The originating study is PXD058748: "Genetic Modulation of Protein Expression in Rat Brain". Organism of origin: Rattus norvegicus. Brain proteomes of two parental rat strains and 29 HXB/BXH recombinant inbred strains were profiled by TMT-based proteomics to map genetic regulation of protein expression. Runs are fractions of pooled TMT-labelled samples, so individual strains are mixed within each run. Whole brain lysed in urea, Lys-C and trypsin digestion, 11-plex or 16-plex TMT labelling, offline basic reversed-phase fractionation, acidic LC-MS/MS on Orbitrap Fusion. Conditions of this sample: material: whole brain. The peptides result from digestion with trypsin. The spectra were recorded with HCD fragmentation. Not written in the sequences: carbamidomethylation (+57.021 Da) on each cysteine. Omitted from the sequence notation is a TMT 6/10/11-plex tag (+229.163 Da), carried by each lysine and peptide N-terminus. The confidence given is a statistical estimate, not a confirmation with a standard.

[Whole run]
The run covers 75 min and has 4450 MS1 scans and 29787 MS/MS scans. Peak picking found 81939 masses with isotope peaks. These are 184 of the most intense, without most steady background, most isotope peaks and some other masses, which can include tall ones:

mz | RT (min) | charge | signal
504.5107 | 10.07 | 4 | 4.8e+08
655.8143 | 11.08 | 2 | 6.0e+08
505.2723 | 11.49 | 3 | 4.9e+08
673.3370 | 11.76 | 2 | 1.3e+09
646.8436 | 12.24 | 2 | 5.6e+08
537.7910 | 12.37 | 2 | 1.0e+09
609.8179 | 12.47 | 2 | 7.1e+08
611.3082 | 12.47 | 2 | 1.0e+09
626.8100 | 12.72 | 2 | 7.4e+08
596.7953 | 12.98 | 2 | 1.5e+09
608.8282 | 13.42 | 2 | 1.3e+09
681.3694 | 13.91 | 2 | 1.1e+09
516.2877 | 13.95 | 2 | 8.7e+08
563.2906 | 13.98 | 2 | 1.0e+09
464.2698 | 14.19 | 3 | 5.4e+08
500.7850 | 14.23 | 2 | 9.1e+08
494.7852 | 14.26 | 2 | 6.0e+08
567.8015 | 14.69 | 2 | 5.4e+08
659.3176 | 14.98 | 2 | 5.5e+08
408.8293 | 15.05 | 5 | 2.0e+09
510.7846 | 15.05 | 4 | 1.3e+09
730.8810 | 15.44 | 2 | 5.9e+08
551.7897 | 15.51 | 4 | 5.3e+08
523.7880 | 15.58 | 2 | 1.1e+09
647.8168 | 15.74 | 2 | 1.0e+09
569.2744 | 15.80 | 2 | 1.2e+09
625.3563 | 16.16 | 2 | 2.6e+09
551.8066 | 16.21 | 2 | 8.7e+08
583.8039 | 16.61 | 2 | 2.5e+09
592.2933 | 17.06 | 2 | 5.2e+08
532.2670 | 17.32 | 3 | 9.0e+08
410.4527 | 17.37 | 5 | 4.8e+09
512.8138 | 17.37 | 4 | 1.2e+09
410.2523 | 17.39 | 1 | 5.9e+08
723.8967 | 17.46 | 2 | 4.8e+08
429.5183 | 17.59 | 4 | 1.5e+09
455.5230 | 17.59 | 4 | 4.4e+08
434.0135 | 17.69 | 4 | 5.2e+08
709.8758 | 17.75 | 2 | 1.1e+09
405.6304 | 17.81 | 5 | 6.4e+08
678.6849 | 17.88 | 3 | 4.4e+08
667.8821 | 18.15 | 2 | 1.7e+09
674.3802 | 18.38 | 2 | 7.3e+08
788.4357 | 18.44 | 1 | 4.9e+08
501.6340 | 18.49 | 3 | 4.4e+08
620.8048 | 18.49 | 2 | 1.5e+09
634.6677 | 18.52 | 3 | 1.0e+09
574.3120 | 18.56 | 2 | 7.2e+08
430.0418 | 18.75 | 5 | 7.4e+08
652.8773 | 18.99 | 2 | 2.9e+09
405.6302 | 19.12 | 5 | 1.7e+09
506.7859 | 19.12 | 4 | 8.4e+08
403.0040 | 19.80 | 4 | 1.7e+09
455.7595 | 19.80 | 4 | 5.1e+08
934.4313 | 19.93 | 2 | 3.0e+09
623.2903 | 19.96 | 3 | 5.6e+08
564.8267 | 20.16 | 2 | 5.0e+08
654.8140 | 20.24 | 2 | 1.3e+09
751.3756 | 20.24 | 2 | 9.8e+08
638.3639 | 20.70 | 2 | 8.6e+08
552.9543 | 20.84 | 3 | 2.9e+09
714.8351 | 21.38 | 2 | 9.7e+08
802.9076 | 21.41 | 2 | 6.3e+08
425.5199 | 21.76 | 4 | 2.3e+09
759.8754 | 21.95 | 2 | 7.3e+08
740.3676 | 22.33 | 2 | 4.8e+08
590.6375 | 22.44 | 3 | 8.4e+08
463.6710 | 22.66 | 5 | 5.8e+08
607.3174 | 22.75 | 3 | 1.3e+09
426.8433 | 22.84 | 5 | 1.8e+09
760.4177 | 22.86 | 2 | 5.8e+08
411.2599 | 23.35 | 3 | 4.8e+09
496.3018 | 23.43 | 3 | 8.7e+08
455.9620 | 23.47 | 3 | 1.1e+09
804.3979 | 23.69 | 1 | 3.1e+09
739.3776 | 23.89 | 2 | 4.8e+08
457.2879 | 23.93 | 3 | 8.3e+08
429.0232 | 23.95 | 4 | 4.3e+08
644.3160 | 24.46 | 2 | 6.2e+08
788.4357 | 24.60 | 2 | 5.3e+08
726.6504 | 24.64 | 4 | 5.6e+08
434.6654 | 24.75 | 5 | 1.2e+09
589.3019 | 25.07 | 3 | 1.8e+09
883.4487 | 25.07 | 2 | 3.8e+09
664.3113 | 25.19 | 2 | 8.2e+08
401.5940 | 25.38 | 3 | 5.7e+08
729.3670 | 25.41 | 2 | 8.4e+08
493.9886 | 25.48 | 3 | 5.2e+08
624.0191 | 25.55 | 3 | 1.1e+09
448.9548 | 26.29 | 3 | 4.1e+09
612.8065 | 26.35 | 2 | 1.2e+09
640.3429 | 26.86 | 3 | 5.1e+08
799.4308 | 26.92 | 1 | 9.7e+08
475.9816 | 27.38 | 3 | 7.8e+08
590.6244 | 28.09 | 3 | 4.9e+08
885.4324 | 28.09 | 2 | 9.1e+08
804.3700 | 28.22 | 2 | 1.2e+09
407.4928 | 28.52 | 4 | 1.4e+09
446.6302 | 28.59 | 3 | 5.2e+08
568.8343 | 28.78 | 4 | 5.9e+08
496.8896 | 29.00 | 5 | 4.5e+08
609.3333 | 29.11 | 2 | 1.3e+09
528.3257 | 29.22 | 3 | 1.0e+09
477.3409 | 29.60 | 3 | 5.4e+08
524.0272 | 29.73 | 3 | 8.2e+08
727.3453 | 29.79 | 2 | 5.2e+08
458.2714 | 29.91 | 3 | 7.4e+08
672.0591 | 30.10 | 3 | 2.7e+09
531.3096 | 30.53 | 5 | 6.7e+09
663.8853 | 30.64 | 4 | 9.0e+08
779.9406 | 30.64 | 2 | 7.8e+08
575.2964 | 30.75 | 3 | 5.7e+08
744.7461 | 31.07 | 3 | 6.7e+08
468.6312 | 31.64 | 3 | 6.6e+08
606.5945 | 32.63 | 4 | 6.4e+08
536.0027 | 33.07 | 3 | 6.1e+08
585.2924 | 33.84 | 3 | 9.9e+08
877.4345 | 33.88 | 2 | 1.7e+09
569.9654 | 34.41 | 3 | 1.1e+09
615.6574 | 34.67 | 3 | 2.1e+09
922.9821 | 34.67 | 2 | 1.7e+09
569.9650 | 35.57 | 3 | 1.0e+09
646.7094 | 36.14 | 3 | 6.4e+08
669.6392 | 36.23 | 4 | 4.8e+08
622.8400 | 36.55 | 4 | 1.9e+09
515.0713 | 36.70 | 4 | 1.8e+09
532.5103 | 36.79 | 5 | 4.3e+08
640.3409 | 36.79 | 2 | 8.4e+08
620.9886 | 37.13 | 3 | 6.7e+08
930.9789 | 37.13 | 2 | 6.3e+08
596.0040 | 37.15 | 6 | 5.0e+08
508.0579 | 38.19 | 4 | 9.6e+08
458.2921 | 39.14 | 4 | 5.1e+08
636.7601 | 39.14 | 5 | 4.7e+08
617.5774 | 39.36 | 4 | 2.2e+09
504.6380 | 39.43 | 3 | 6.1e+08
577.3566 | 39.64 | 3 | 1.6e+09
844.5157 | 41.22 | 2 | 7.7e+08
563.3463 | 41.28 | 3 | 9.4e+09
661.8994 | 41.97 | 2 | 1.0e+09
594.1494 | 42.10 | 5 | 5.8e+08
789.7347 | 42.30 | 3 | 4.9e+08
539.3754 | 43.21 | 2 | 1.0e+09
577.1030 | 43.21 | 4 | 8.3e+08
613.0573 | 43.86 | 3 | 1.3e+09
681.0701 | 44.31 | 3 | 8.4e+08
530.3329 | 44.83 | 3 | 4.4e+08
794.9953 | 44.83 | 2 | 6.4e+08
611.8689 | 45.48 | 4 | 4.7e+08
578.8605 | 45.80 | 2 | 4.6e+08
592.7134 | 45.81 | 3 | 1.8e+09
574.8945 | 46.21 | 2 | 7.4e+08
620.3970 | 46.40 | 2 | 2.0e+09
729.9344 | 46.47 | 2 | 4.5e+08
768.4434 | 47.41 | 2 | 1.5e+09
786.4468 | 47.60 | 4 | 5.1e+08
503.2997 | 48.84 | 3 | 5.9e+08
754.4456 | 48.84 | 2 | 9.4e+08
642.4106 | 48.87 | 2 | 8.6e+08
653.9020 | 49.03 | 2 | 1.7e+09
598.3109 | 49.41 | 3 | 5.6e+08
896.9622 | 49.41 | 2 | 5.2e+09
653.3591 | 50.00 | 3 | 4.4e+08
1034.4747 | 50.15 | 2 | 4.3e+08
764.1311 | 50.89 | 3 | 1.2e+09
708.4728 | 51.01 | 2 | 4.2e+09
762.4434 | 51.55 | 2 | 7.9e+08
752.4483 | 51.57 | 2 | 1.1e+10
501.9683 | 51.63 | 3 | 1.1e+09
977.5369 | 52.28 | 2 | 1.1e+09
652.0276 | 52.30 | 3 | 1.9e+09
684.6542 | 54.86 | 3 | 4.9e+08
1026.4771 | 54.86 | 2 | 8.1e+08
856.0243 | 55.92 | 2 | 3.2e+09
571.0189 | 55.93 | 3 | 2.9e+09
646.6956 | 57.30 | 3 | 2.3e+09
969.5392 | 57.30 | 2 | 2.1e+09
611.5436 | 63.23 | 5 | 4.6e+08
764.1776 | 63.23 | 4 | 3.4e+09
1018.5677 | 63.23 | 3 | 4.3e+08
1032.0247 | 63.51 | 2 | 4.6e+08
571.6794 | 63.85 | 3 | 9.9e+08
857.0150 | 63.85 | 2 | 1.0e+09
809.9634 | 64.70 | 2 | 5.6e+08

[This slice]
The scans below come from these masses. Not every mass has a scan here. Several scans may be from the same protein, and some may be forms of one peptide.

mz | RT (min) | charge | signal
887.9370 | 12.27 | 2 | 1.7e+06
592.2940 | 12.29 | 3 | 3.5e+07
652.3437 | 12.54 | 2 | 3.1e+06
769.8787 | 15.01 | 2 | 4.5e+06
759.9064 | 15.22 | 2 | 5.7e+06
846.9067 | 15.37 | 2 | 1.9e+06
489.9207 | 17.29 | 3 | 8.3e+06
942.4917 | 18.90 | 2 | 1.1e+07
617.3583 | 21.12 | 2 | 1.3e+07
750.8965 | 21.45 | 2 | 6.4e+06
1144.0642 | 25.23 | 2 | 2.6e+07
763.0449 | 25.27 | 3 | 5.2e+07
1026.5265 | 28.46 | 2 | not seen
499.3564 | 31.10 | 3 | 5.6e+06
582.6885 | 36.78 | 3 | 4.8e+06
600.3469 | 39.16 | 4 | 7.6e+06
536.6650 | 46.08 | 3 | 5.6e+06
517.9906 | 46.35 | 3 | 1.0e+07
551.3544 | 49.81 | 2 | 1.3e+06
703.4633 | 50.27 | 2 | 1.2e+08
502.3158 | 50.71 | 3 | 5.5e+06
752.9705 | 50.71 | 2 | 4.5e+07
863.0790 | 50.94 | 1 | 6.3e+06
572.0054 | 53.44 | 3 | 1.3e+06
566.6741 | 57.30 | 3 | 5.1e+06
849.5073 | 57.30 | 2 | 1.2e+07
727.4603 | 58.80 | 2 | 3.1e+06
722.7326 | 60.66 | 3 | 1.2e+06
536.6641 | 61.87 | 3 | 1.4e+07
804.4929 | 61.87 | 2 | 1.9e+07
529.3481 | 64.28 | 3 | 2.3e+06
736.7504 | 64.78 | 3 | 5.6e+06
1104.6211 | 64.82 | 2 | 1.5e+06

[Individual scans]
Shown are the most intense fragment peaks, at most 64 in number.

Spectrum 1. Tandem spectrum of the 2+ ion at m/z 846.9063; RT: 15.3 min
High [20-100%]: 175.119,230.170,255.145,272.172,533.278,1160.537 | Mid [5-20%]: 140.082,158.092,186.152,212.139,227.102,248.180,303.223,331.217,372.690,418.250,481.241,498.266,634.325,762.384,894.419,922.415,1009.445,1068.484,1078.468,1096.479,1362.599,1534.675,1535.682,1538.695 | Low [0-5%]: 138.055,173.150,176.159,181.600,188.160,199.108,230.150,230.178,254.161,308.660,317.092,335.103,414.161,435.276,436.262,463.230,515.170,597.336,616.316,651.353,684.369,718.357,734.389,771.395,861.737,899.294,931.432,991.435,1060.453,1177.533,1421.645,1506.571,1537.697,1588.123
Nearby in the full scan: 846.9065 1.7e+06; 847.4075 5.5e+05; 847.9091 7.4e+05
Ion assignments: 175.119 [y1 +R], 272.172 [y2 +P], 498.266 [y4 +PE], 597.336 [y5 +V], 684.369 [y6 +S], 771.395 [y7 +S], 931.432 [y8 +C], 1160.537 [y10 +TQ], 1362.599 [y12 +SD], 331.217 [b1 +T], 418.250 [b2 +S], 533.278 [b3 +D], 634.325 [b4 +T], 762.384 [b5 +Q], 922.415 [b6 +C], 1009.445 [b7 +S], 1096.479 [b8 +S], 1421.645 [b11 +VPE], 158.092 [y1-NH3], 254.161 [y2-H2O], 255.145 [y2-NH3], 481.241 [y4-NH3], 616.316 [b4-H2O], 991.435 [b7-H2O], 1078.468 [b8-H2O], 1177.533 [b9-H2O], 303.223 [a1], 734.389 [a5], 894.419 [a6], 1068.484 [a8], 199.108 [int(PE-CO)], 227.102 [int(PE)], 317.092 [int(CSS-H2O)], 335.103 [int(CSS)], 230.170 [intact tag]
Match: TSDTQCSSVPEPR (0.99)

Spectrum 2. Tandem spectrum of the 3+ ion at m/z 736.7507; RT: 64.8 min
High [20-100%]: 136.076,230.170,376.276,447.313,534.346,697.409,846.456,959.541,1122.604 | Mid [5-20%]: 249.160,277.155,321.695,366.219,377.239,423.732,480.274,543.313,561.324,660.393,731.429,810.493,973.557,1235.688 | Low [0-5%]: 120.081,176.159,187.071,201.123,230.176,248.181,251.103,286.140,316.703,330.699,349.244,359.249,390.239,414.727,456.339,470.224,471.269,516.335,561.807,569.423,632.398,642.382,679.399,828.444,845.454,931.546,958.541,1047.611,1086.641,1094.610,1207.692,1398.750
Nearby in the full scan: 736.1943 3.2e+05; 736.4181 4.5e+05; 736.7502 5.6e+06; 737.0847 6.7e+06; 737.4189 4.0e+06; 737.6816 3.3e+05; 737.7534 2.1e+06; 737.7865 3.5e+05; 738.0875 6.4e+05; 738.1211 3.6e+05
Ion assignments: 376.276 [y1 +K], 447.313 [y2 +A], 534.346 [y3 +S], 697.409 [y4 +Y], 810.493 [y5 +L], 973.557 [y6 +Y], 1086.641 [y7 +L], 377.239 [b1 +F], 561.324 [b3 +PS], 660.393 [b4 +V], 731.429 [b5 +A], 846.456 [b6 +D], 959.541 [b7 +L], 1122.604 [b8 +Y], 1235.688 [b9 +L], 1398.750 [b10 +Y], 359.249 [y1-NH3], 516.335 [y3-H2O], 679.399 [y4-H2O], 543.313 [b3-H2O], 642.382 [b4-H2O], 828.444 [b6-H2O], 349.244 [a1], 632.398 [a4], 931.546 [a7], 1094.610 [a8], 1207.692 [a9], 187.071 [int(AD)], 249.160 [int(LY-CO)], 251.103 [int(YS)], 277.155 [int(LY)], 286.140 [int(VAD)], 390.239 [int(LYL)], 470.224 [int(PSVAD)], 120.081 [Imm-F], 136.076 [Imm-Y], 230.170 [intact tag]
Match: FPSVADLYLYLYSAK (0.99)

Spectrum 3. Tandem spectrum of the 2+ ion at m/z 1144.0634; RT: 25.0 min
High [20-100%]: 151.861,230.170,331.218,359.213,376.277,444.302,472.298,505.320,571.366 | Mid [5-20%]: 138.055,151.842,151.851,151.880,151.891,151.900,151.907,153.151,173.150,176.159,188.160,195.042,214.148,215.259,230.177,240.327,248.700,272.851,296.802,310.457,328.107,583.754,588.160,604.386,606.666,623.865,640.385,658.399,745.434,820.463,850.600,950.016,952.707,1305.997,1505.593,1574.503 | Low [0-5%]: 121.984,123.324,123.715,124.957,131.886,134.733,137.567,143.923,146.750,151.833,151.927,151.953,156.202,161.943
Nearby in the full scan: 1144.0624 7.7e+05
Ion assignments: 376.277 [y1 +K], 505.320 [y2 +E], 604.386 [y3 +V], 820.463 [y5 +SE], 359.213 [b1 +E], 472.298 [b2 +L], 571.366 [b3 +V], 658.399 [b4 +S], 745.434 [b5 +S], 640.385 [b4-H2O], 331.218 [a1], 444.302 [a2], 230.170 [intact tag]
Match: ELVSSSSSGSDSDSEVEK (0.99)

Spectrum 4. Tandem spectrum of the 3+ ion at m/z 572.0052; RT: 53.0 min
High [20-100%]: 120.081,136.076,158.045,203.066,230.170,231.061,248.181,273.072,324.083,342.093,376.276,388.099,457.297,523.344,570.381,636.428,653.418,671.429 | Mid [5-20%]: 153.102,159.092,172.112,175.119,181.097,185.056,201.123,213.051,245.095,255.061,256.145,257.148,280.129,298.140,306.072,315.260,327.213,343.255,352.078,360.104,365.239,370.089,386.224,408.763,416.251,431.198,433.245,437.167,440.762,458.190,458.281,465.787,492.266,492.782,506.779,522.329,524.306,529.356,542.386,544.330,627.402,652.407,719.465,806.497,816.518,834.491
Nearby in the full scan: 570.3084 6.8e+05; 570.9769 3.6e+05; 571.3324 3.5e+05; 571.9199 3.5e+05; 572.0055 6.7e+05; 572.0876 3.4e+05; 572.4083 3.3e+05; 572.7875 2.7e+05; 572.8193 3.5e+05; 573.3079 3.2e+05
Ion assignments: 376.276 [y1 +K], 523.344 [y2 +F], 636.428 [y3 +L], 440.762 [y5++ +PM[+15.9949]], 343.255 [b1 +L], 457.297 [b2 +N], 570.381 [b3 +I], 671.429 [b4 +T], 834.491 [b5 +Y], 719.465 [y4-CH4SO], 816.518 [y5-CH4SO], 408.763 [y5-CH4SO++], 653.418 [b4-H2O], 315.260 [a1], 542.386 [a3], 806.497 [a5], 120.081 [Imm-F], 136.076 [Imm-Y], 230.170 [intact tag]
Match: LNITYPM[+15.9949]LFK (0.99)

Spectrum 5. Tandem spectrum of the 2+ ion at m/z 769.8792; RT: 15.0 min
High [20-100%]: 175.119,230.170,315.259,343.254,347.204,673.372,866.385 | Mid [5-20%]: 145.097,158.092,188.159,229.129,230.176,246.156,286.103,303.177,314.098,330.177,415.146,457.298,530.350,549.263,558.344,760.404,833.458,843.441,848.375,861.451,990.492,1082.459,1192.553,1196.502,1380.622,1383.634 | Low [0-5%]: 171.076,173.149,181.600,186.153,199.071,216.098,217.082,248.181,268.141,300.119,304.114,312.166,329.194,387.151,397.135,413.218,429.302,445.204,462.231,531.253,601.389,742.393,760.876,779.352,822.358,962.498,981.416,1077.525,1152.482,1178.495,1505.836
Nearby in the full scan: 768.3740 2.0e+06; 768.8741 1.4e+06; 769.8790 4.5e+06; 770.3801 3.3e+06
Ion assignments: 175.119 [y1 +R], 246.156 [y2 +A], 347.204 [y3 +T], 462.231 [y4 +D], 549.263 [y5 +S], 779.352 [y7 +TE], 866.385 [y8 +S], 981.416 [y9 +D], 1082.459 [y10 +T], 1196.502 [y11 +N], 343.254 [b1 +I], 457.298 [b2 +N], 558.344 [b3 +T], 673.372 [b4 +D], 760.404 [b5 +S], 861.451 [b6 +T], 990.492 [b7 +E], 1077.525 [b8 +S], 1192.553 [b9 +D], 158.092 [y1-NH3], 229.129 [y2-NH3], 329.194 [y3-H2O], 330.177 [y3-NH3], 445.204 [y4-NH3], 531.253 [y5-H2O], 848.375 [y8-H2O], 1178.495 [y11-H2O], 742.393 [b5-H2O], 843.441 [b6-H2O], 315.259 [a1], 429.302 [a2], 530.350 [a3], 833.458 [a6], 962.498 [a7], 760.876 [precursor-H2O++], 199.071 [int(TD-H2O)], 216.098 [int(NT)], 217.082 [int(TD)], 286.103 [int(TDS-H2O)], 304.114 [int(TDS)], 230.170 [intact tag]
Match: INTDSTESDTAR (0.99)

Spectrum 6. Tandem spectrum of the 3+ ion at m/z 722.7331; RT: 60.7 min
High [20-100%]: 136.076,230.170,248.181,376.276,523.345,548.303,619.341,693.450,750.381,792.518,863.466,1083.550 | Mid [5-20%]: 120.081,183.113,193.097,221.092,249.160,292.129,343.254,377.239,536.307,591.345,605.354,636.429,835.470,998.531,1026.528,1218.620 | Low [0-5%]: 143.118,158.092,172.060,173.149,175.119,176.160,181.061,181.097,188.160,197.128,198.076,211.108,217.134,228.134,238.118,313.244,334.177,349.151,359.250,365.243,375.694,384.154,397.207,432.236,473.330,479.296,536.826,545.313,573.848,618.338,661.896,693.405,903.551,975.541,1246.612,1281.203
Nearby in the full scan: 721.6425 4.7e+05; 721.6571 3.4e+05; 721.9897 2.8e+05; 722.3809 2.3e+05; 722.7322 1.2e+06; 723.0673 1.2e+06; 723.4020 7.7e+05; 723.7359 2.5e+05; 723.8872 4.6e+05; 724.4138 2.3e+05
Ion assignments: 376.276 [y1 +K], 523.345 [y2 +F], 636.429 [y3 +L], 693.450 [y4 +G], 792.518 [y5 +V], 377.239 [b1 +F], 548.303 [b3 +GN], 619.341 [b4 +A], 750.381 [b5 +M], 863.466 [b6 +L], 1026.528 [b7 +Y], 1083.550 [b8 +G], 1246.612 [b9 +Y], 359.250 [y1-NH3], 903.551 [y6-NH3], 591.345 [a4], 835.470 [a6], 998.531 [a7], 1218.620 [a9], 193.097 [int(YG-CO)], 221.092 [int(YG)], 228.134 [int(QV)], 292.129 [int(YQ)], 334.177 [int(LYG)], 349.151 [int(GYQ)], 384.154 [int(YGY)], 120.081 [Imm-F], 136.076 [Imm-Y], 230.170 [intact tag]
Match: FGNAMLYGYQVGLFK (0.99)

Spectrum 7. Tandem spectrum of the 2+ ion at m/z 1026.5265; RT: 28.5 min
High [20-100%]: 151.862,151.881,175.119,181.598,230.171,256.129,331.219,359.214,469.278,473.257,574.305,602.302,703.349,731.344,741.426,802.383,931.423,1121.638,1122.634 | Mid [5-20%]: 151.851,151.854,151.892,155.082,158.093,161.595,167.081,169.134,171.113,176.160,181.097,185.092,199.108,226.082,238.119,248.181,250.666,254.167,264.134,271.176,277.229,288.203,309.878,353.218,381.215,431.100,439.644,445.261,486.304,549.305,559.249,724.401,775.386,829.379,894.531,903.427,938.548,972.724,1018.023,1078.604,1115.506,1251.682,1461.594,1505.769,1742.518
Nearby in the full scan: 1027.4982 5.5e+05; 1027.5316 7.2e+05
Ion assignments: 175.119 [y1 +R], 288.203 [y2 +L], 486.304 [y4 +PT], 741.426 [y7 +PGT], 469.278 [y9++ +PV], 1121.638 [y11 +PS], 359.214 [b1 +E], 473.257 [b2 +N], 602.302 [b3 +E], 731.344 [b4 +E], 802.383 [b5 +A], 931.423 [b6 +E], 1115.506 [b8 +PS], 158.093 [y1-NH3], 271.176 [y2-NH3], 724.401 [y7-NH3], 331.219 [a1], 445.261 [a2], 574.305 [a3], 703.349 [a4], 903.427 [a6], 1018.023 [precursor-NH3++], 155.082 [int(PG)], 167.081 [int(PS-H2O)], 171.113 [int(TP-CO)], 181.097 [int(TP-H2O)], 185.092 [int(PS)], 199.108 [int(TP)], 238.119 [int(PGT-H2O)], 256.129 [int(PGT)], 381.215 [int(PSPV)], 549.305 [int(PVPGTP)], 230.171 [intact tag], 1122.634 [y11 isotope]
Match: ENEEAEPSPVPGTPTLR (0.99)

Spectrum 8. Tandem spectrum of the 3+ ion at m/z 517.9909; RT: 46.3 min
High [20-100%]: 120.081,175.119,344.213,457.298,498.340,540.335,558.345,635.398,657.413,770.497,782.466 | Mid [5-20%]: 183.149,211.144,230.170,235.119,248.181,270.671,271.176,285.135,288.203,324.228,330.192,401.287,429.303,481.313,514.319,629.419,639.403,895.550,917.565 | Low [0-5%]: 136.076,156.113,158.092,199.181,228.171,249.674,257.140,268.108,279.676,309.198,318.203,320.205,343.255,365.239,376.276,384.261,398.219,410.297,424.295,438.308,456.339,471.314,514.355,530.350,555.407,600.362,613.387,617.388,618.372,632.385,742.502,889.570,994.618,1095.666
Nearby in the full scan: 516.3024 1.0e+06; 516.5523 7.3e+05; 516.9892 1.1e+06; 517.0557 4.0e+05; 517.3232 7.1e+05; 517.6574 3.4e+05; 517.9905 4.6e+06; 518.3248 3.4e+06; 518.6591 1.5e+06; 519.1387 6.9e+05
Ion assignments: 175.119 [y1 +R], 288.203 [y2 +L], 401.287 [y3 +L], 498.340 [y4 +P], 249.674 [y4++], 635.398 [y5 +H], 318.203 [y5++], 782.466 [y6 +F], 895.550 [y7 +I], 994.618 [y8 +V], 1095.666 [y9 +T], 344.213 [b1 +N], 457.298 [b2 +I], 558.345 [b3 +T], 657.413 [b4 +V], 770.497 [b5 +I], 917.565 [b6 +F], 158.092 [y1-NH3], 271.176 [y2-NH3], 384.261 [y3-NH3], 481.313 [y4-NH3], 618.372 [y5-NH3], 540.335 [b3-H2O], 639.403 [b4-H2O], 429.303 [a2], 530.350 [a3], 629.419 [a4], 742.502 [a5], 889.570 [a6], 183.149 [int(PL-CO)], 211.144 [int(PL)], 235.119 [int(HP)], 257.140 [int(FH-CO)], 285.135 [int(FH)], 324.228 [int(PLL)], 398.219 [int(IFH)], 120.081 [Imm-F], 230.170 [intact tag]
Match: NITVIFHPLLR (0.99)

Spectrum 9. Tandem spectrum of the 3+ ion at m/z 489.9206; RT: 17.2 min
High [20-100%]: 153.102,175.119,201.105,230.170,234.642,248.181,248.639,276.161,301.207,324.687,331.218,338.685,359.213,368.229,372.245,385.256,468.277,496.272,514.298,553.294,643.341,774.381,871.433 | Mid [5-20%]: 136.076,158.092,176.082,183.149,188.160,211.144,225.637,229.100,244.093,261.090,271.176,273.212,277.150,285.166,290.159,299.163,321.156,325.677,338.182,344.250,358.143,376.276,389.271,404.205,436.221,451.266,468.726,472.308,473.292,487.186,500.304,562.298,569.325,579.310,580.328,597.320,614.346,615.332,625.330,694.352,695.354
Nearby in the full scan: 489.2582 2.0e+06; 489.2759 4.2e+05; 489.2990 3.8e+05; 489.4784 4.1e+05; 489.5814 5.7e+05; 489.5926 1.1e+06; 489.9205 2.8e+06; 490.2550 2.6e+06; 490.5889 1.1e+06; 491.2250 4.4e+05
Ion assignments: 175.119 [y1 +R], 385.256 [y3 +PL], 514.298 [y4 +E], 643.341 [y5 +E], 774.381 [y6 +M], 871.433 [y7 +P], 436.221 [y7++], 359.213 [b1 +E], 496.272 [b2 +H], 248.639 [b2++], 597.320 [b3 +T], 299.163 [b3++], 158.092 [y1-NH3], 271.176 [y2-NH3], 368.229 [y3-NH3], 625.330 [y5-H2O], 579.310 [b3-H2O], 290.159 [b3-H2O++], 338.685 [b4-H2O++], 404.205 [b5-H2O++], 468.726 [b6-H2O++], 331.218 [a1], 468.277 [a2], 569.325 [a3], 183.149 [int(PL-CO)], 201.105 [int(PM-CO)], 211.144 [int(PL)], 229.100 [int(PM)], 261.090 [int(ME)], 358.143 [int(PME)], 487.186 [int(PMEE)], 230.170 [intact tag]
Match: EHTPMEEPLR (0.99)

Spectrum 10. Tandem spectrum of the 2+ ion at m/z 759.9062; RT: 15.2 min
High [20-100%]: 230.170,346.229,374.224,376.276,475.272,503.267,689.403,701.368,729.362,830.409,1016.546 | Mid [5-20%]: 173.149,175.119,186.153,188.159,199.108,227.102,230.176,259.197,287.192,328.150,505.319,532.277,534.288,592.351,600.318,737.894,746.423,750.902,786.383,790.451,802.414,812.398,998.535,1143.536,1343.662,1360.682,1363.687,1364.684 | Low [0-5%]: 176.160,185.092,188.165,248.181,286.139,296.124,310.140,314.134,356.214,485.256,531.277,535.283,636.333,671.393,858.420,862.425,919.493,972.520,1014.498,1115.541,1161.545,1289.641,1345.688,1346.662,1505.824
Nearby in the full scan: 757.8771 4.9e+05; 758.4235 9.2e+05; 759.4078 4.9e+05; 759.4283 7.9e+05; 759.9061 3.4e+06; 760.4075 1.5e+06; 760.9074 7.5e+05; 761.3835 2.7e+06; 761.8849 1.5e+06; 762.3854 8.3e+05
Ion assignments: 376.276 [y1 +K], 505.319 [y2 +E], 592.351 [y3 +S], 689.403 [y4 +P], 790.451 [y5 +T], 919.493 [y6 +E], 1016.546 [y7 +P], 287.192 [b1 +G], 374.224 [b2 +S], 503.267 [b3 +E], 600.318 [b4 +P], 729.362 [b5 +E], 830.409 [b6 +T], 1014.498 [b8 +PS], 1143.536 [b9 +E], 671.393 [y4-H2O], 998.535 [y7-H2O], 356.214 [b2-H2O], 485.256 [b3-H2O], 812.398 [b6-H2O], 259.197 [a1], 346.229 [a2], 475.272 [a3], 701.368 [a5], 802.414 [a6], 1115.541 [a9], 750.902 [precursor-H2O++], 185.092 [int(PS)], 199.108 [int(TP)], 227.102 [int(EP)], 286.139 [int(TPS)], 296.124 [int(SEP-H2O)], 310.140 [int(PET-H2O)], 314.134 [int(SEP)], 328.150 [int(PET)], 230.170 [intact tag]
Match: GSEPETPSEK (0.99)

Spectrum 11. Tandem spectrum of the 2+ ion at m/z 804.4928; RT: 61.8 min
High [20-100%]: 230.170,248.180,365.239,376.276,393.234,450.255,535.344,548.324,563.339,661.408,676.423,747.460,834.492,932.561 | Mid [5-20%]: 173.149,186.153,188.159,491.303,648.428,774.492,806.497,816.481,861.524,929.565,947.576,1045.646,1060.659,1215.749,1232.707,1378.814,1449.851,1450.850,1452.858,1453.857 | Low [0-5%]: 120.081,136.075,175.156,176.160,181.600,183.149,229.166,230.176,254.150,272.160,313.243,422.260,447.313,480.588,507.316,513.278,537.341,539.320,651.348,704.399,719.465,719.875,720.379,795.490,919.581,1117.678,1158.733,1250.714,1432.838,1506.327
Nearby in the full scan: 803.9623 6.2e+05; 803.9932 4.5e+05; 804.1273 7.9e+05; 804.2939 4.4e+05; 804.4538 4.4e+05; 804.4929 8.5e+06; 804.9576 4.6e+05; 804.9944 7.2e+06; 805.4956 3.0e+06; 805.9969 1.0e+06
Ion assignments: 376.276 [y1 +K], 491.303 [y2 +D], 548.324 [y3 +G], 661.408 [y4 +L], 774.492 [y5 +I], 861.524 [y6 +S], 932.561 [y7 +A], 1045.646 [y8 +L], 1158.733 [y9 +L], 1215.749 [y10 +G], 393.234 [b1 +Y], 450.255 [b2 +G], 563.339 [b3 +L], 676.423 [b4 +L], 747.460 [b5 +A], 834.492 [b6 +S], 947.576 [b7 +I], 1060.659 [b8 +L], 1117.678 [b9 +G], 1232.707 [b10 +D], 816.481 [b6-H2O], 929.565 [b7-H2O], 365.239 [a1], 422.260 [a2], 535.344 [a3], 648.428 [a4], 719.465 [a5], 806.497 [a6], 919.581 [a7], 795.490 [precursor-H2O++], 254.150 [int(LAS-H2O)], 272.160 [int(LAS)], 136.075 [Imm-Y], 230.170 [intact tag]
Match: YGLLASILGDK (0.99)

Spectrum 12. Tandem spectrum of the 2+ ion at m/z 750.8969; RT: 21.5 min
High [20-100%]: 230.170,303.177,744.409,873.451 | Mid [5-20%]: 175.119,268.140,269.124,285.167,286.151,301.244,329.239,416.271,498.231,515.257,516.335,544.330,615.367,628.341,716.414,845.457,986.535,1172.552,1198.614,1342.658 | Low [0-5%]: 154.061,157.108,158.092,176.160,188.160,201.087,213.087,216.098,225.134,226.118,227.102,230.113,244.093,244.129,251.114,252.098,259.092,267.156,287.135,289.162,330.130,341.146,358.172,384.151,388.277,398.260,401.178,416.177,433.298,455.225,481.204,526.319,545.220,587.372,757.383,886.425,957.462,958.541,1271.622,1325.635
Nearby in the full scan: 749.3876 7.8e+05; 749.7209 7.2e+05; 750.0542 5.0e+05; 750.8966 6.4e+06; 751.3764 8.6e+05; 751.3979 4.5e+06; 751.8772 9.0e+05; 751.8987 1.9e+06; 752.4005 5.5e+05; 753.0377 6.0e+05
Ion assignments: 175.119 [y1 +R], 303.177 [y2 +Q], 515.257 [y4 +PD], 628.341 [y5 +I], 757.383 [y6 +E], 886.425 [y7 +E], 957.462 [y8 +A], 1172.552 [y10 +SQ], 329.239 [b1 +V], 416.271 [b2 +S], 544.330 [b3 +Q], 615.367 [b4 +A], 744.409 [b5 +E], 873.451 [b6 +E], 986.535 [b7 +I], 1198.614 [b9 +PD], 157.108 [y1-H2O], 158.092 [y1-NH3], 285.167 [y2-H2O], 286.151 [y2-NH3], 401.178 [y3-NH3], 498.231 [y4-NH3], 398.260 [b2-H2O], 526.319 [b3-H2O], 301.244 [a1], 388.277 [a2], 516.335 [a3], 587.372 [a4], 716.414 [a5], 845.457 [a6], 958.541 [a7], 201.087 [int(AE)], 213.087 [int(PD)], 216.098 [int(SQ)], 244.093 [int(DQ)], 259.092 [int(EE)], 269.124 [int(SQA-H2O)], 287.135 [int(SQA)], 330.130 [int(AEE)], 341.146 [int(PDQ)], 416.177 [int(SQAE)], 230.170 [intact tag]
Match: VSQAEEIPDQR (0.99)

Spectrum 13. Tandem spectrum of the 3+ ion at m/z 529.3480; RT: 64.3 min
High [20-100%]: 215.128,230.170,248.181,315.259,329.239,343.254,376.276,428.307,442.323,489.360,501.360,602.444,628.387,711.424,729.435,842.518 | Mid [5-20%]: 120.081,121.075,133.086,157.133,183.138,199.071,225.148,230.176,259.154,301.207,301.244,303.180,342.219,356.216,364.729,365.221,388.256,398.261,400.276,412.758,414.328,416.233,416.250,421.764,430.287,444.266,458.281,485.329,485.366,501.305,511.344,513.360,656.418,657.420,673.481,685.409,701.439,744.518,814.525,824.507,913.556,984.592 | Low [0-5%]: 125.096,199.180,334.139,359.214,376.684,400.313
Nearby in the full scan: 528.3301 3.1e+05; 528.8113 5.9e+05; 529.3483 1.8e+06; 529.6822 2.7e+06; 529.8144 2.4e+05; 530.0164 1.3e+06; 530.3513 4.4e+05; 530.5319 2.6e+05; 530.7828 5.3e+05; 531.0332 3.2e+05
Ion assignments: 376.276 [y1 +K], 489.360 [y2 +L], 602.444 [y3 +L], 673.481 [y4 +A], 744.518 [y5 +A], 329.239 [b1 +V], 400.276 [b2 +A], 513.360 [b3 +L], 628.387 [b4 +D], 729.435 [b5 +T], 842.518 [b6 +L], 913.556 [b7 +A], 984.592 [b8 +A], 711.424 [b5-H2O], 824.507 [b6-H2O], 301.244 [a1], 485.366 [a3], 701.439 [a5], 814.525 [a6], 230.170 [intact tag]
Match: VALDTLAALLK (0.99)

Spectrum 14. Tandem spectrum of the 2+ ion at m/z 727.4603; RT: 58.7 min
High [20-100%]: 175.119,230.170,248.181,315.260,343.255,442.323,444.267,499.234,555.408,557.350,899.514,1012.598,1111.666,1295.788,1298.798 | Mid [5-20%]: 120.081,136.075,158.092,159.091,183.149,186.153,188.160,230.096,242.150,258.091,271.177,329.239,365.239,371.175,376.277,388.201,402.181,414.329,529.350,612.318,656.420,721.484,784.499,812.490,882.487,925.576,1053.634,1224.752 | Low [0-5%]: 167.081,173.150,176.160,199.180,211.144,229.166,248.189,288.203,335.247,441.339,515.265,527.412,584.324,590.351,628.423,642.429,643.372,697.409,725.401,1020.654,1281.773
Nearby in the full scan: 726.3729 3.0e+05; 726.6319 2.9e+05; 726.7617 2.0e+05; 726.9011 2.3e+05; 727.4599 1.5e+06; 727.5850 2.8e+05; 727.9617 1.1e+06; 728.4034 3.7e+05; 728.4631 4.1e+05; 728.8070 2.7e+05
Ion assignments: 175.119 [y1 +R], 288.203 [y2 +L], 529.350 [y4 +QL], 642.429 [y5 +L], 899.514 [y7 +PC], 1012.598 [y8 +L], 1111.666 [y9 +V], 343.255 [b1 +L], 442.323 [b2 +V], 555.408 [b3 +L], 812.490 [b5 +PC], 925.576 [b6 +L], 1053.634 [b7 +Q], 158.092 [y1-NH3], 271.177 [y2-NH3], 882.487 [y7-NH3], 315.260 [a1], 414.329 [a2], 527.412 [a3], 784.499 [a5], 183.149 [int(LP-CO)], 211.144 [int(LP)], 230.096 [int(PC-CO)], 242.150 [int(LQ)], 258.091 [int(PC)], 371.175 [int(LPC)], 402.181 [int(CLQ)], 499.234 [int(PCLQ)], 515.265 [int(CLQL)], 612.318 [int(PCLQL)], 725.401 [int(PCLQLL)], 230.170 [intact tag]
Match: LVLPCLQLLR (0.99)

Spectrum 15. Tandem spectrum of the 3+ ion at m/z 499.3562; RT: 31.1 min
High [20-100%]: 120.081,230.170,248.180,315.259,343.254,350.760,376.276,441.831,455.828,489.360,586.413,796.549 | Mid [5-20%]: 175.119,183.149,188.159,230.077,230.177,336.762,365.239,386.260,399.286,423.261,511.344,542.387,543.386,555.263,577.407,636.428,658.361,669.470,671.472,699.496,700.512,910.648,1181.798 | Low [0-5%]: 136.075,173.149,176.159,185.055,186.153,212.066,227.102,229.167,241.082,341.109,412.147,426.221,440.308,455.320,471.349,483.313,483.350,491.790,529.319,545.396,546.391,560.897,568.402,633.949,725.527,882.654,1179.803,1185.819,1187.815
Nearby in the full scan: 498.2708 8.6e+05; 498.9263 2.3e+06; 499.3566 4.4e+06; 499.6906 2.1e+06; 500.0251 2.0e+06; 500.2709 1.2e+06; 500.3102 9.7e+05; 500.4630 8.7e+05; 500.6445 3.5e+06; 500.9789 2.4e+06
Ion assignments: 376.276 [y1 +K], 489.360 [y2 +I], 586.413 [y3 +P], 699.496 [y4 +L], 796.549 [y5 +P], 577.407 [y6++ +K], 343.254 [b1 +I], 700.512 [b2 +K], 350.760 [b2++], 399.286 [b3++ +P], 910.648 [b4 +L], 455.828 [b4++], 560.897 [b6++ +PI], 471.349 [y2-H2O], 568.402 [y3-H2O], 315.259 [a1], 882.654 [a4], 455.320 [int(KP)], 230.170 [intact tag]
Match: IKPLPIK (0.80) / LKPIPLK (0.15)
Leucine and isoleucine cannot be told apart here.

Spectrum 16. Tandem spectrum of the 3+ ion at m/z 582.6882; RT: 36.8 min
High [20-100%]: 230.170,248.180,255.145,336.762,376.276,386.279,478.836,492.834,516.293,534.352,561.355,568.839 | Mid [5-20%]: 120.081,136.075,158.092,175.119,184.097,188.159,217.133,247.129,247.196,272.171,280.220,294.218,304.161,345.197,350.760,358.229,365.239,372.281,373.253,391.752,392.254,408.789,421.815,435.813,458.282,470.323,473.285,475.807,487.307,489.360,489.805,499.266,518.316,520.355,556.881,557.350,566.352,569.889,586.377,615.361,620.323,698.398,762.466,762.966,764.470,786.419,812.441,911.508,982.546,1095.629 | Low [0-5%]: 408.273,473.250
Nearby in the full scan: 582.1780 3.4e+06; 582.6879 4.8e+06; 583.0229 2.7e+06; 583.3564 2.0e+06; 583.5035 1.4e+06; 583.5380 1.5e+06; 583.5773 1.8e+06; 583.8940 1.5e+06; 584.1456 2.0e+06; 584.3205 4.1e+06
Ion assignments: 175.119 [y1 +R], 272.171 [y2 +P], 516.293 [y4 +PF], 615.361 [y5 +V], 294.218 [b1++ +K], 350.760 [b2++ +L], 386.279 [b3++ +A], 435.813 [b4++ +V], 492.834 [b5++ +N], 566.352 [b6++ +M[+15.9949]], 158.092 [y1-NH3], 255.145 [y2-NH3], 499.266 [y4-NH3], 698.398 [y6-CH4SO], 812.441 [y7-CH4SO], 911.508 [y8-CH4SO], 982.546 [y9-CH4SO], 1095.629 [y10-CH4SO], 557.350 [b6-H2O++], 561.355 [precursor-CH4SO+++], 120.081 [Imm-F], 230.170 [intact tag]
Match: KLAVNM[+15.9949]VPFPR (0.99)

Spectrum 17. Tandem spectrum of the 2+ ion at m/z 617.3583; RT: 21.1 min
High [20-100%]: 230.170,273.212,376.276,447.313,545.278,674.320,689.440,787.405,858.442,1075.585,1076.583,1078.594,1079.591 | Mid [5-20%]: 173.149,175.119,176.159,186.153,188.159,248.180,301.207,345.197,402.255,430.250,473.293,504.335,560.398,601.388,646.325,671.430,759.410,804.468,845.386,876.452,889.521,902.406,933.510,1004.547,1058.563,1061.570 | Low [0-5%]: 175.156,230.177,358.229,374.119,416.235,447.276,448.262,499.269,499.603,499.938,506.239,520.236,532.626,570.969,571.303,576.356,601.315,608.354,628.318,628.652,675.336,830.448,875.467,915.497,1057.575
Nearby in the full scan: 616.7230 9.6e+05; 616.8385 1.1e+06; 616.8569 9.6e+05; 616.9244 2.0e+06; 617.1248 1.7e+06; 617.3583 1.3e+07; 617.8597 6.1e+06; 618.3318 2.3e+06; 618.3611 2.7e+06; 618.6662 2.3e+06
Ion assignments: 376.276 [y1 +K], 447.313 [y2 +A], 560.398 [y3 +L], 689.440 [y4 +E], 804.468 [y5 +D], 933.510 [y6 +E], 301.207 [b1 +A], 430.250 [b2 +E], 545.278 [b3 +D], 674.320 [b4 +E], 787.405 [b5 +L], 858.442 [b6 +A], 671.430 [y4-H2O], 915.497 [y6-H2O], 273.212 [a1], 402.255 [a2], 646.325 [a4], 759.410 [a5], 830.448 [a6], 608.354 [precursor-H2O++], 374.119 [int(EDE)], 230.170 [intact tag]
Match: AEDELAK (0.99)

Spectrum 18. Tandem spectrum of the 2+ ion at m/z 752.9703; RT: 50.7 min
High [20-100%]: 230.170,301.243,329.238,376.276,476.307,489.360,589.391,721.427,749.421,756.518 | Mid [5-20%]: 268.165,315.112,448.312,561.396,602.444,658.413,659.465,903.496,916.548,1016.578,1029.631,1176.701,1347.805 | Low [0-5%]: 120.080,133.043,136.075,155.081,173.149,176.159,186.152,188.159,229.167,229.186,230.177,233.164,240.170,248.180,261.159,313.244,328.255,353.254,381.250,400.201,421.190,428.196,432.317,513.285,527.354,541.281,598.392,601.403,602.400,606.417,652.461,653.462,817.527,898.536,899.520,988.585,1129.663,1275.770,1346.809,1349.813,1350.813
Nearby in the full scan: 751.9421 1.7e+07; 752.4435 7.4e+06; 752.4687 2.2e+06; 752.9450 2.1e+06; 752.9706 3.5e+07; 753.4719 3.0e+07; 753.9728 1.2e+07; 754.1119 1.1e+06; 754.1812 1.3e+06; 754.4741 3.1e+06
Ion assignments: 376.276 [y1 +K], 489.360 [y2 +L], 602.444 [y3 +L], 659.465 [y4 +G], 756.518 [y5 +P], 916.548 [y6 +C], 1029.631 [y7 +L], 1176.701 [y8 +F], 329.238 [b1 +V], 476.307 [b2 +F], 589.391 [b3 +L], 749.421 [b4 +C], 903.496 [b6 +PG], 1016.578 [b7 +L], 1129.663 [b8 +L], 899.520 [y6-NH3], 301.243 [a1], 448.312 [a2], 561.396 [a3], 721.427 [a4], 988.585 [a7], 155.081 [int(PG)], 233.164 [int(FL-CO)], 261.159 [int(FL)], 268.165 [int(PGL)], 315.112 [int(CPG)], 381.250 [int(PGLL)], 421.190 [int(FLC)], 428.196 [int(LCPG)], 120.080 [Imm-F], 133.043 [Imm-C(cam)], 230.170 [intact tag]
Match: VFLCPGLLK (0.99)

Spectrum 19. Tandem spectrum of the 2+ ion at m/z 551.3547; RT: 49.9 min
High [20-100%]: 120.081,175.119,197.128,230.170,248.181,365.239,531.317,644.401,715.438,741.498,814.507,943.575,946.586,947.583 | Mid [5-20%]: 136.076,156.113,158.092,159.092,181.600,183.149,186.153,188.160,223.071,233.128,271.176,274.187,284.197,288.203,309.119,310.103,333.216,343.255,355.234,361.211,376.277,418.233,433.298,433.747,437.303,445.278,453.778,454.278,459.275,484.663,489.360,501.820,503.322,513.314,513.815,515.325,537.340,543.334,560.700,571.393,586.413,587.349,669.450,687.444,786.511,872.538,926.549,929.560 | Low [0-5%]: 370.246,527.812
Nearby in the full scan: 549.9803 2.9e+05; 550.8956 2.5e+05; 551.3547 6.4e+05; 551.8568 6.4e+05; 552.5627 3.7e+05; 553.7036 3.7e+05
Ion assignments: 175.119 [y1 +R], 288.203 [y2 +L], 571.393 [y5 +LAV], 741.498 [y7 +GL], 361.211 [b1 +M], 418.233 [b2 +G], 531.317 [b3 +L], 644.401 [b4 +L], 715.438 [b5 +A], 814.507 [b6 +V], 158.092 [y1-NH3], 271.176 [y2-NH3], 370.246 [y3-NH3], 333.216 [a1], 503.322 [a3], 687.444 [a5], 786.511 [a6], 284.197 [int(GLL)], 355.234 [int(GLLA)], 230.170 [intact tag]
Match: MGLLAVLR (0.99)

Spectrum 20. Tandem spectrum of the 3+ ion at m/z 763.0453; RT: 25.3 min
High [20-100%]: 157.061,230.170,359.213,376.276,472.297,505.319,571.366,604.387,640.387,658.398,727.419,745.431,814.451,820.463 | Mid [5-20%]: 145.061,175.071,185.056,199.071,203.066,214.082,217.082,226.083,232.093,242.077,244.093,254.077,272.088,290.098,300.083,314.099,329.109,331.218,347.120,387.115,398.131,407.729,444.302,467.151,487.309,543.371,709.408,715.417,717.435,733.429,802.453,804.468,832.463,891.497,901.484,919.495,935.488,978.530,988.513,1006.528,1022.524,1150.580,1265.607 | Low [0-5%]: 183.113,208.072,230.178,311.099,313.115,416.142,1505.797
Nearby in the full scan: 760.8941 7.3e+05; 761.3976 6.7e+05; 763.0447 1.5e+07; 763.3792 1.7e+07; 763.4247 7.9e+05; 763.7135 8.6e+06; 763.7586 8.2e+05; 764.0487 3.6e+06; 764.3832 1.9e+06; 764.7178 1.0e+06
Same neutral mass as scan 3, in a different charge state and at about the same time. The peaks in common include that scan's b2, b3, b4, b5, y1, y2, y3 and y5.
Ion assignments: 376.276 [y1 +K], 505.319 [y2 +E], 604.387 [y3 +V], 733.429 [y4 +E], 820.463 [y5 +S], 935.488 [y6 +D], 1022.524 [y7 +S], 359.213 [b1 +E], 472.297 [b2 +L], 571.366 [b3 +V], 658.398 [b4 +S], 745.431 [b5 +S], 832.463 [b6 +S], 919.495 [b7 +S], 1006.528 [b8 +S], 1150.580 [b10 +GS], 1265.607 [b11 +D], 487.309 [y2-H2O], 715.417 [y4-H2O], 802.453 [y5-H2O], 640.387 [b4-H2O], 727.419 [b5-H2O], 814.451 [b6-H2O], 901.484 [b7-H2O], 988.513 [b8-H2O], 331.218 [a1], 444.302 [a2], 543.371 [a3], 717.435 [a5], 804.468 [a6], 891.497 [a7], 978.530 [a8], 145.061 [int(SG)], 157.061 [int(SS-H2O)], 175.071 [int(SS)], 185.056 [int(SD-H2O)], 199.071 [int(SE-H2O)], 203.066 [int(SD)], 214.082 [int(SSG-H2O)], 217.082 [int(SE)], 232.093 [int(SSG)], 272.088 [int(SDS-H2O)], 290.098 [int(SDS)], 347.120 [int(SGSD)], 230.170 [intact tag]
Match: ELVSSSSSGSDSDSEVEK (0.99)

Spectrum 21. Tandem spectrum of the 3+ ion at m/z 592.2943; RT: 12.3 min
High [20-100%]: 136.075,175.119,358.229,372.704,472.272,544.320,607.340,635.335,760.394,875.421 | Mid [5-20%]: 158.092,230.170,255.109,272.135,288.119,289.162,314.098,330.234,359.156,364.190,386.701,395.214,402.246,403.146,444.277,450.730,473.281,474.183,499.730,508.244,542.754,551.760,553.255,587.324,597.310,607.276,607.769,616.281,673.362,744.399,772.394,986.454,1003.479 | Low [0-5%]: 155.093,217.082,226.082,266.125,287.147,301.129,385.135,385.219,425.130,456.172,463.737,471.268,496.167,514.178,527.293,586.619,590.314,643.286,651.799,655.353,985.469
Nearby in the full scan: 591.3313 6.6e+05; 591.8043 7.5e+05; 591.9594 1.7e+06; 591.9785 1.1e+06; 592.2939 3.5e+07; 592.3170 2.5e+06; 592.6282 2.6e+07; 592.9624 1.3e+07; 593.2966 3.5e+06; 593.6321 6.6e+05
Ion assignments: 175.119 [y1 +R], 289.162 [y2 +N], 402.246 [y3 +I], 473.281 [y4 +A], 544.320 [y5 +A], 673.362 [y6 +E], 760.394 [y7 +S], 875.421 [y8 +D], 1003.479 [y9 +Q], 358.229 [b1 +Q], 472.272 [b2 +N], 635.335 [b3 +Y], 772.394 [b4 +H], 386.701 [b4++], 450.730 [b5++ +Q], 508.244 [b6++ +D], 551.760 [b7++ +S], 616.281 [b8++ +E], 651.799 [b9++ +A], 158.092 [y1-NH3], 272.135 [y2-NH3], 385.219 [y3-NH3], 527.293 [y5-NH3], 655.353 [y6-H2O], 985.469 [y9-H2O], 986.454 [y9-NH3], 499.730 [b6-NH3++], 542.754 [b7-H2O++], 607.276 [b8-H2O++], 607.769 [b8-NH3++], 643.286 [b9-NH3++], 330.234 [a1], 444.277 [a2], 607.340 [a3], 744.399 [a4], 586.619 [precursor-NH3+++], 217.082 [int(SE)], 266.125 [int(HQ)], 288.119 [int(SEA)], 301.129 [int(YH)], 359.156 [int(SEAA)], 403.146 [int(DSEA)], 136.075 [Imm-Y], 230.170 [intact tag]
Match: QNYHQDSEAAINR (0.99)

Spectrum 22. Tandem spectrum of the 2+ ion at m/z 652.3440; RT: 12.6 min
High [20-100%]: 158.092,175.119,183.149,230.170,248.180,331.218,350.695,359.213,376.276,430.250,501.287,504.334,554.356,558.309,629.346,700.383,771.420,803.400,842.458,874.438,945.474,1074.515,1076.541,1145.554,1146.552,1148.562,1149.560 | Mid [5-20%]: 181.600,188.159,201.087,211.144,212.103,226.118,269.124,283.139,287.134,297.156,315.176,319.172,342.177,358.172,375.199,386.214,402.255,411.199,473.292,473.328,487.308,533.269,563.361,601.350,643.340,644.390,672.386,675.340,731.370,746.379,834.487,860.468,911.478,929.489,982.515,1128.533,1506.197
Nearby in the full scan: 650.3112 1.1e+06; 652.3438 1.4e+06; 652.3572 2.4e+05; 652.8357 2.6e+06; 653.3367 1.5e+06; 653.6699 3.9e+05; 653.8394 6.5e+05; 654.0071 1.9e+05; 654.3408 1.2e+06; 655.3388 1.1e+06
Ion assignments: 175.119 [y1 +R], 375.199 [y3 +AE], 533.269 [y5 +AS], 675.340 [y7 +AA], 746.379 [y8 +A], 803.400 [y9 +G], 874.438 [y10 +A], 945.474 [y11 +A], 359.213 [b1 +E], 430.250 [b2 +A], 501.287 [b3 +A], 558.309 [b4 +G], 629.346 [b5 +A], 700.383 [b6 +A], 771.420 [b7 +A], 842.458 [b8 +A], 929.489 [b9 +S], 158.092 [y1-NH3], 287.134 [y2-NH3], 358.172 [y3-NH3], 911.478 [b9-H2O], 982.515 [b10-H2O], 331.218 [a1], 402.255 [a2], 473.292 [a3], 601.350 [a5], 672.386 [a6], 643.340 [precursor-H2O++], 201.087 [int(AE)], 230.170 [intact tag]
Match: EAAGAAAASAER (0.99)

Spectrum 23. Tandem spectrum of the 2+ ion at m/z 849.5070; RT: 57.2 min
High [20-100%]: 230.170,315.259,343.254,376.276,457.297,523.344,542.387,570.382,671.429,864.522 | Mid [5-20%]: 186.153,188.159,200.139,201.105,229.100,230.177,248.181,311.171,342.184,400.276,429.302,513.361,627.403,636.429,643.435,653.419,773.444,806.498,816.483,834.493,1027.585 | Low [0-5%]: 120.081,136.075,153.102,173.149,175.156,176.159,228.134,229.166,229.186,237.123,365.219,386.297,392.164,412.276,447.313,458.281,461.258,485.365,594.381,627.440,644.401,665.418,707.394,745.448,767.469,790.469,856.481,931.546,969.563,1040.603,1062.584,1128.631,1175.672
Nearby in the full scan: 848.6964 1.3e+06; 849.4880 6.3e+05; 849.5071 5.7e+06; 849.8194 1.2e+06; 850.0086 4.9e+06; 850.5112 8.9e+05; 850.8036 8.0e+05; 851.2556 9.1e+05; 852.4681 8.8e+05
Compared with scan 4, the neutral mass is about 15.99 Da lighter. Shared peaks include scan 4's b1, b2, b3, b4, b5, y1, y2 and y3.
Ion assignments: 376.276 [y1 +K], 523.344 [y2 +F], 636.429 [y3 +L], 767.469 [y4 +M], 864.522 [y5 +P], 1027.585 [y6 +Y], 1128.631 [y7 +T], 343.254 [b1 +L], 457.297 [b2 +N], 570.382 [b3 +I], 671.429 [b4 +T], 834.493 [b5 +Y], 931.546 [b6 +P], 1062.584 [b7 +M], 1175.672 [b8 +L], 653.419 [b4-H2O], 816.483 [b5-H2O], 315.259 [a1], 429.302 [a2], 542.387 [a3], 643.435 [a4], 806.498 [a5], 200.139 [int(NI-CO)], 201.105 [int(PM-CO)], 228.134 [int(NI)], 229.100 [int(PM)], 342.184 [int(PML)], 392.164 [int(YPM)], 120.081 [Imm-F], 136.075 [Imm-Y], 230.170 [intact tag]
Match: LNITYPMLFK (0.99)

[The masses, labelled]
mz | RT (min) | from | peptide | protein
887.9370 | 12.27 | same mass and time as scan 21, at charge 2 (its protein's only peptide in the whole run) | QNYHQDSEAAINR | Fth1 (rests on one peptide)
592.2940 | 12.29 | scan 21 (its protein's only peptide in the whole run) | QNYHQDSEAAINR | Fth1 (rests on one peptide)
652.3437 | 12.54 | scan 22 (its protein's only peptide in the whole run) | EAAGAAAASAER | Sirt1 (rests on one peptide)
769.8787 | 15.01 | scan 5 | INTDSTESDTAR | Agtpbp1
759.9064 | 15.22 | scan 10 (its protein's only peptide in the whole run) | GSEPETPSEK | Srcin1 (rests on one peptide)
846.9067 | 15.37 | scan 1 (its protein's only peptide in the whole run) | TSDTQCSSVPEPR | Csmd1 (rests on one peptide)
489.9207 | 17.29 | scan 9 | EHTPMEEPLR | Camsap1
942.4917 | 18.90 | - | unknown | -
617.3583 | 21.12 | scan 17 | AEDELAK | Camsap1
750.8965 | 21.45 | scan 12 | VSQAEEIPDQR | Camsap1
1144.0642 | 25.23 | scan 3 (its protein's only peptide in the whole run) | ELVSSSSSGSDSDSEVEK | Sub1 (rests on one peptide)
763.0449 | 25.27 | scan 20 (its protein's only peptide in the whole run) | ELVSSSSSGSDSDSEVEK | Sub1 (rests on one peptide)
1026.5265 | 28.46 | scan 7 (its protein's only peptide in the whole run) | ENEEAEPSPVPGTPTLR | Abcc4 (rests on one peptide)
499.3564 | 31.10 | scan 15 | IKPLPIK (I or L uncertain) | Kdm1a
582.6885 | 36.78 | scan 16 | KLAVNM[+15.9949]VPFPR | Tubb5 (or a close relative)
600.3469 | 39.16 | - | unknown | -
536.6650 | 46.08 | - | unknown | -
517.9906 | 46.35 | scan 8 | NITVIFHPLLR | Exoc4
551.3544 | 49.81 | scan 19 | MGLLAVLR | Pgm3
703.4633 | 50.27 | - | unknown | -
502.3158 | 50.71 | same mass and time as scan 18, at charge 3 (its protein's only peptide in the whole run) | VFLCPGLLK | Adgrl3 (rests on one peptide)
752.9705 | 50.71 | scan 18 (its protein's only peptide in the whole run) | VFLCPGLLK | Adgrl3 (rests on one peptide)
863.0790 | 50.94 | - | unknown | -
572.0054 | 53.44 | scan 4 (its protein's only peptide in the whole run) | LNITYPM[+15.9949]LFK | Ufd1 (rests on one peptide)
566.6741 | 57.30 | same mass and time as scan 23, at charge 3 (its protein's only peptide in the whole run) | LNITYPMLFK | Ufd1 (rests on one peptide)
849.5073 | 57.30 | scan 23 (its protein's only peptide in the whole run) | LNITYPMLFK | Ufd1 (rests on one peptide)
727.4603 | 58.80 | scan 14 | LVLPCLQLLR | Agtpbp1
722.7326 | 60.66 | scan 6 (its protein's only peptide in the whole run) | FGNAMLYGYQVGLFK | Lactb (rests on one peptide)
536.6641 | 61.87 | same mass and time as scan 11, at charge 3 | YGLLASILGDK | Ndufa10
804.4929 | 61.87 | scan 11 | YGLLASILGDK | Ndufa10
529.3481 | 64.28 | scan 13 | VALDTLAALLK | Agtpbp1
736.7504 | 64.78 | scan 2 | FPSVADLYLYLYSAK | Gars1
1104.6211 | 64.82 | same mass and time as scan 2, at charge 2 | FPSVADLYLYLYSAK | Gars1

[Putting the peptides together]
- Scans 5, 13 and 14: 3 peptides of Cytosolic carboxypeptidase 1 (Agtpbp1, A6KAI4). These scans cover residues 28-39, 175-184 and 222-232 of its 1219 residues.
- Scans 9, 12 and 17: 3 peptides of Calmodulin-regulated spectrin-associated protein 1 (Camsap1, D3Z8E6). These scans cover residues 450-460, 1221-1230 and 1281-1287 of its 1604 residues.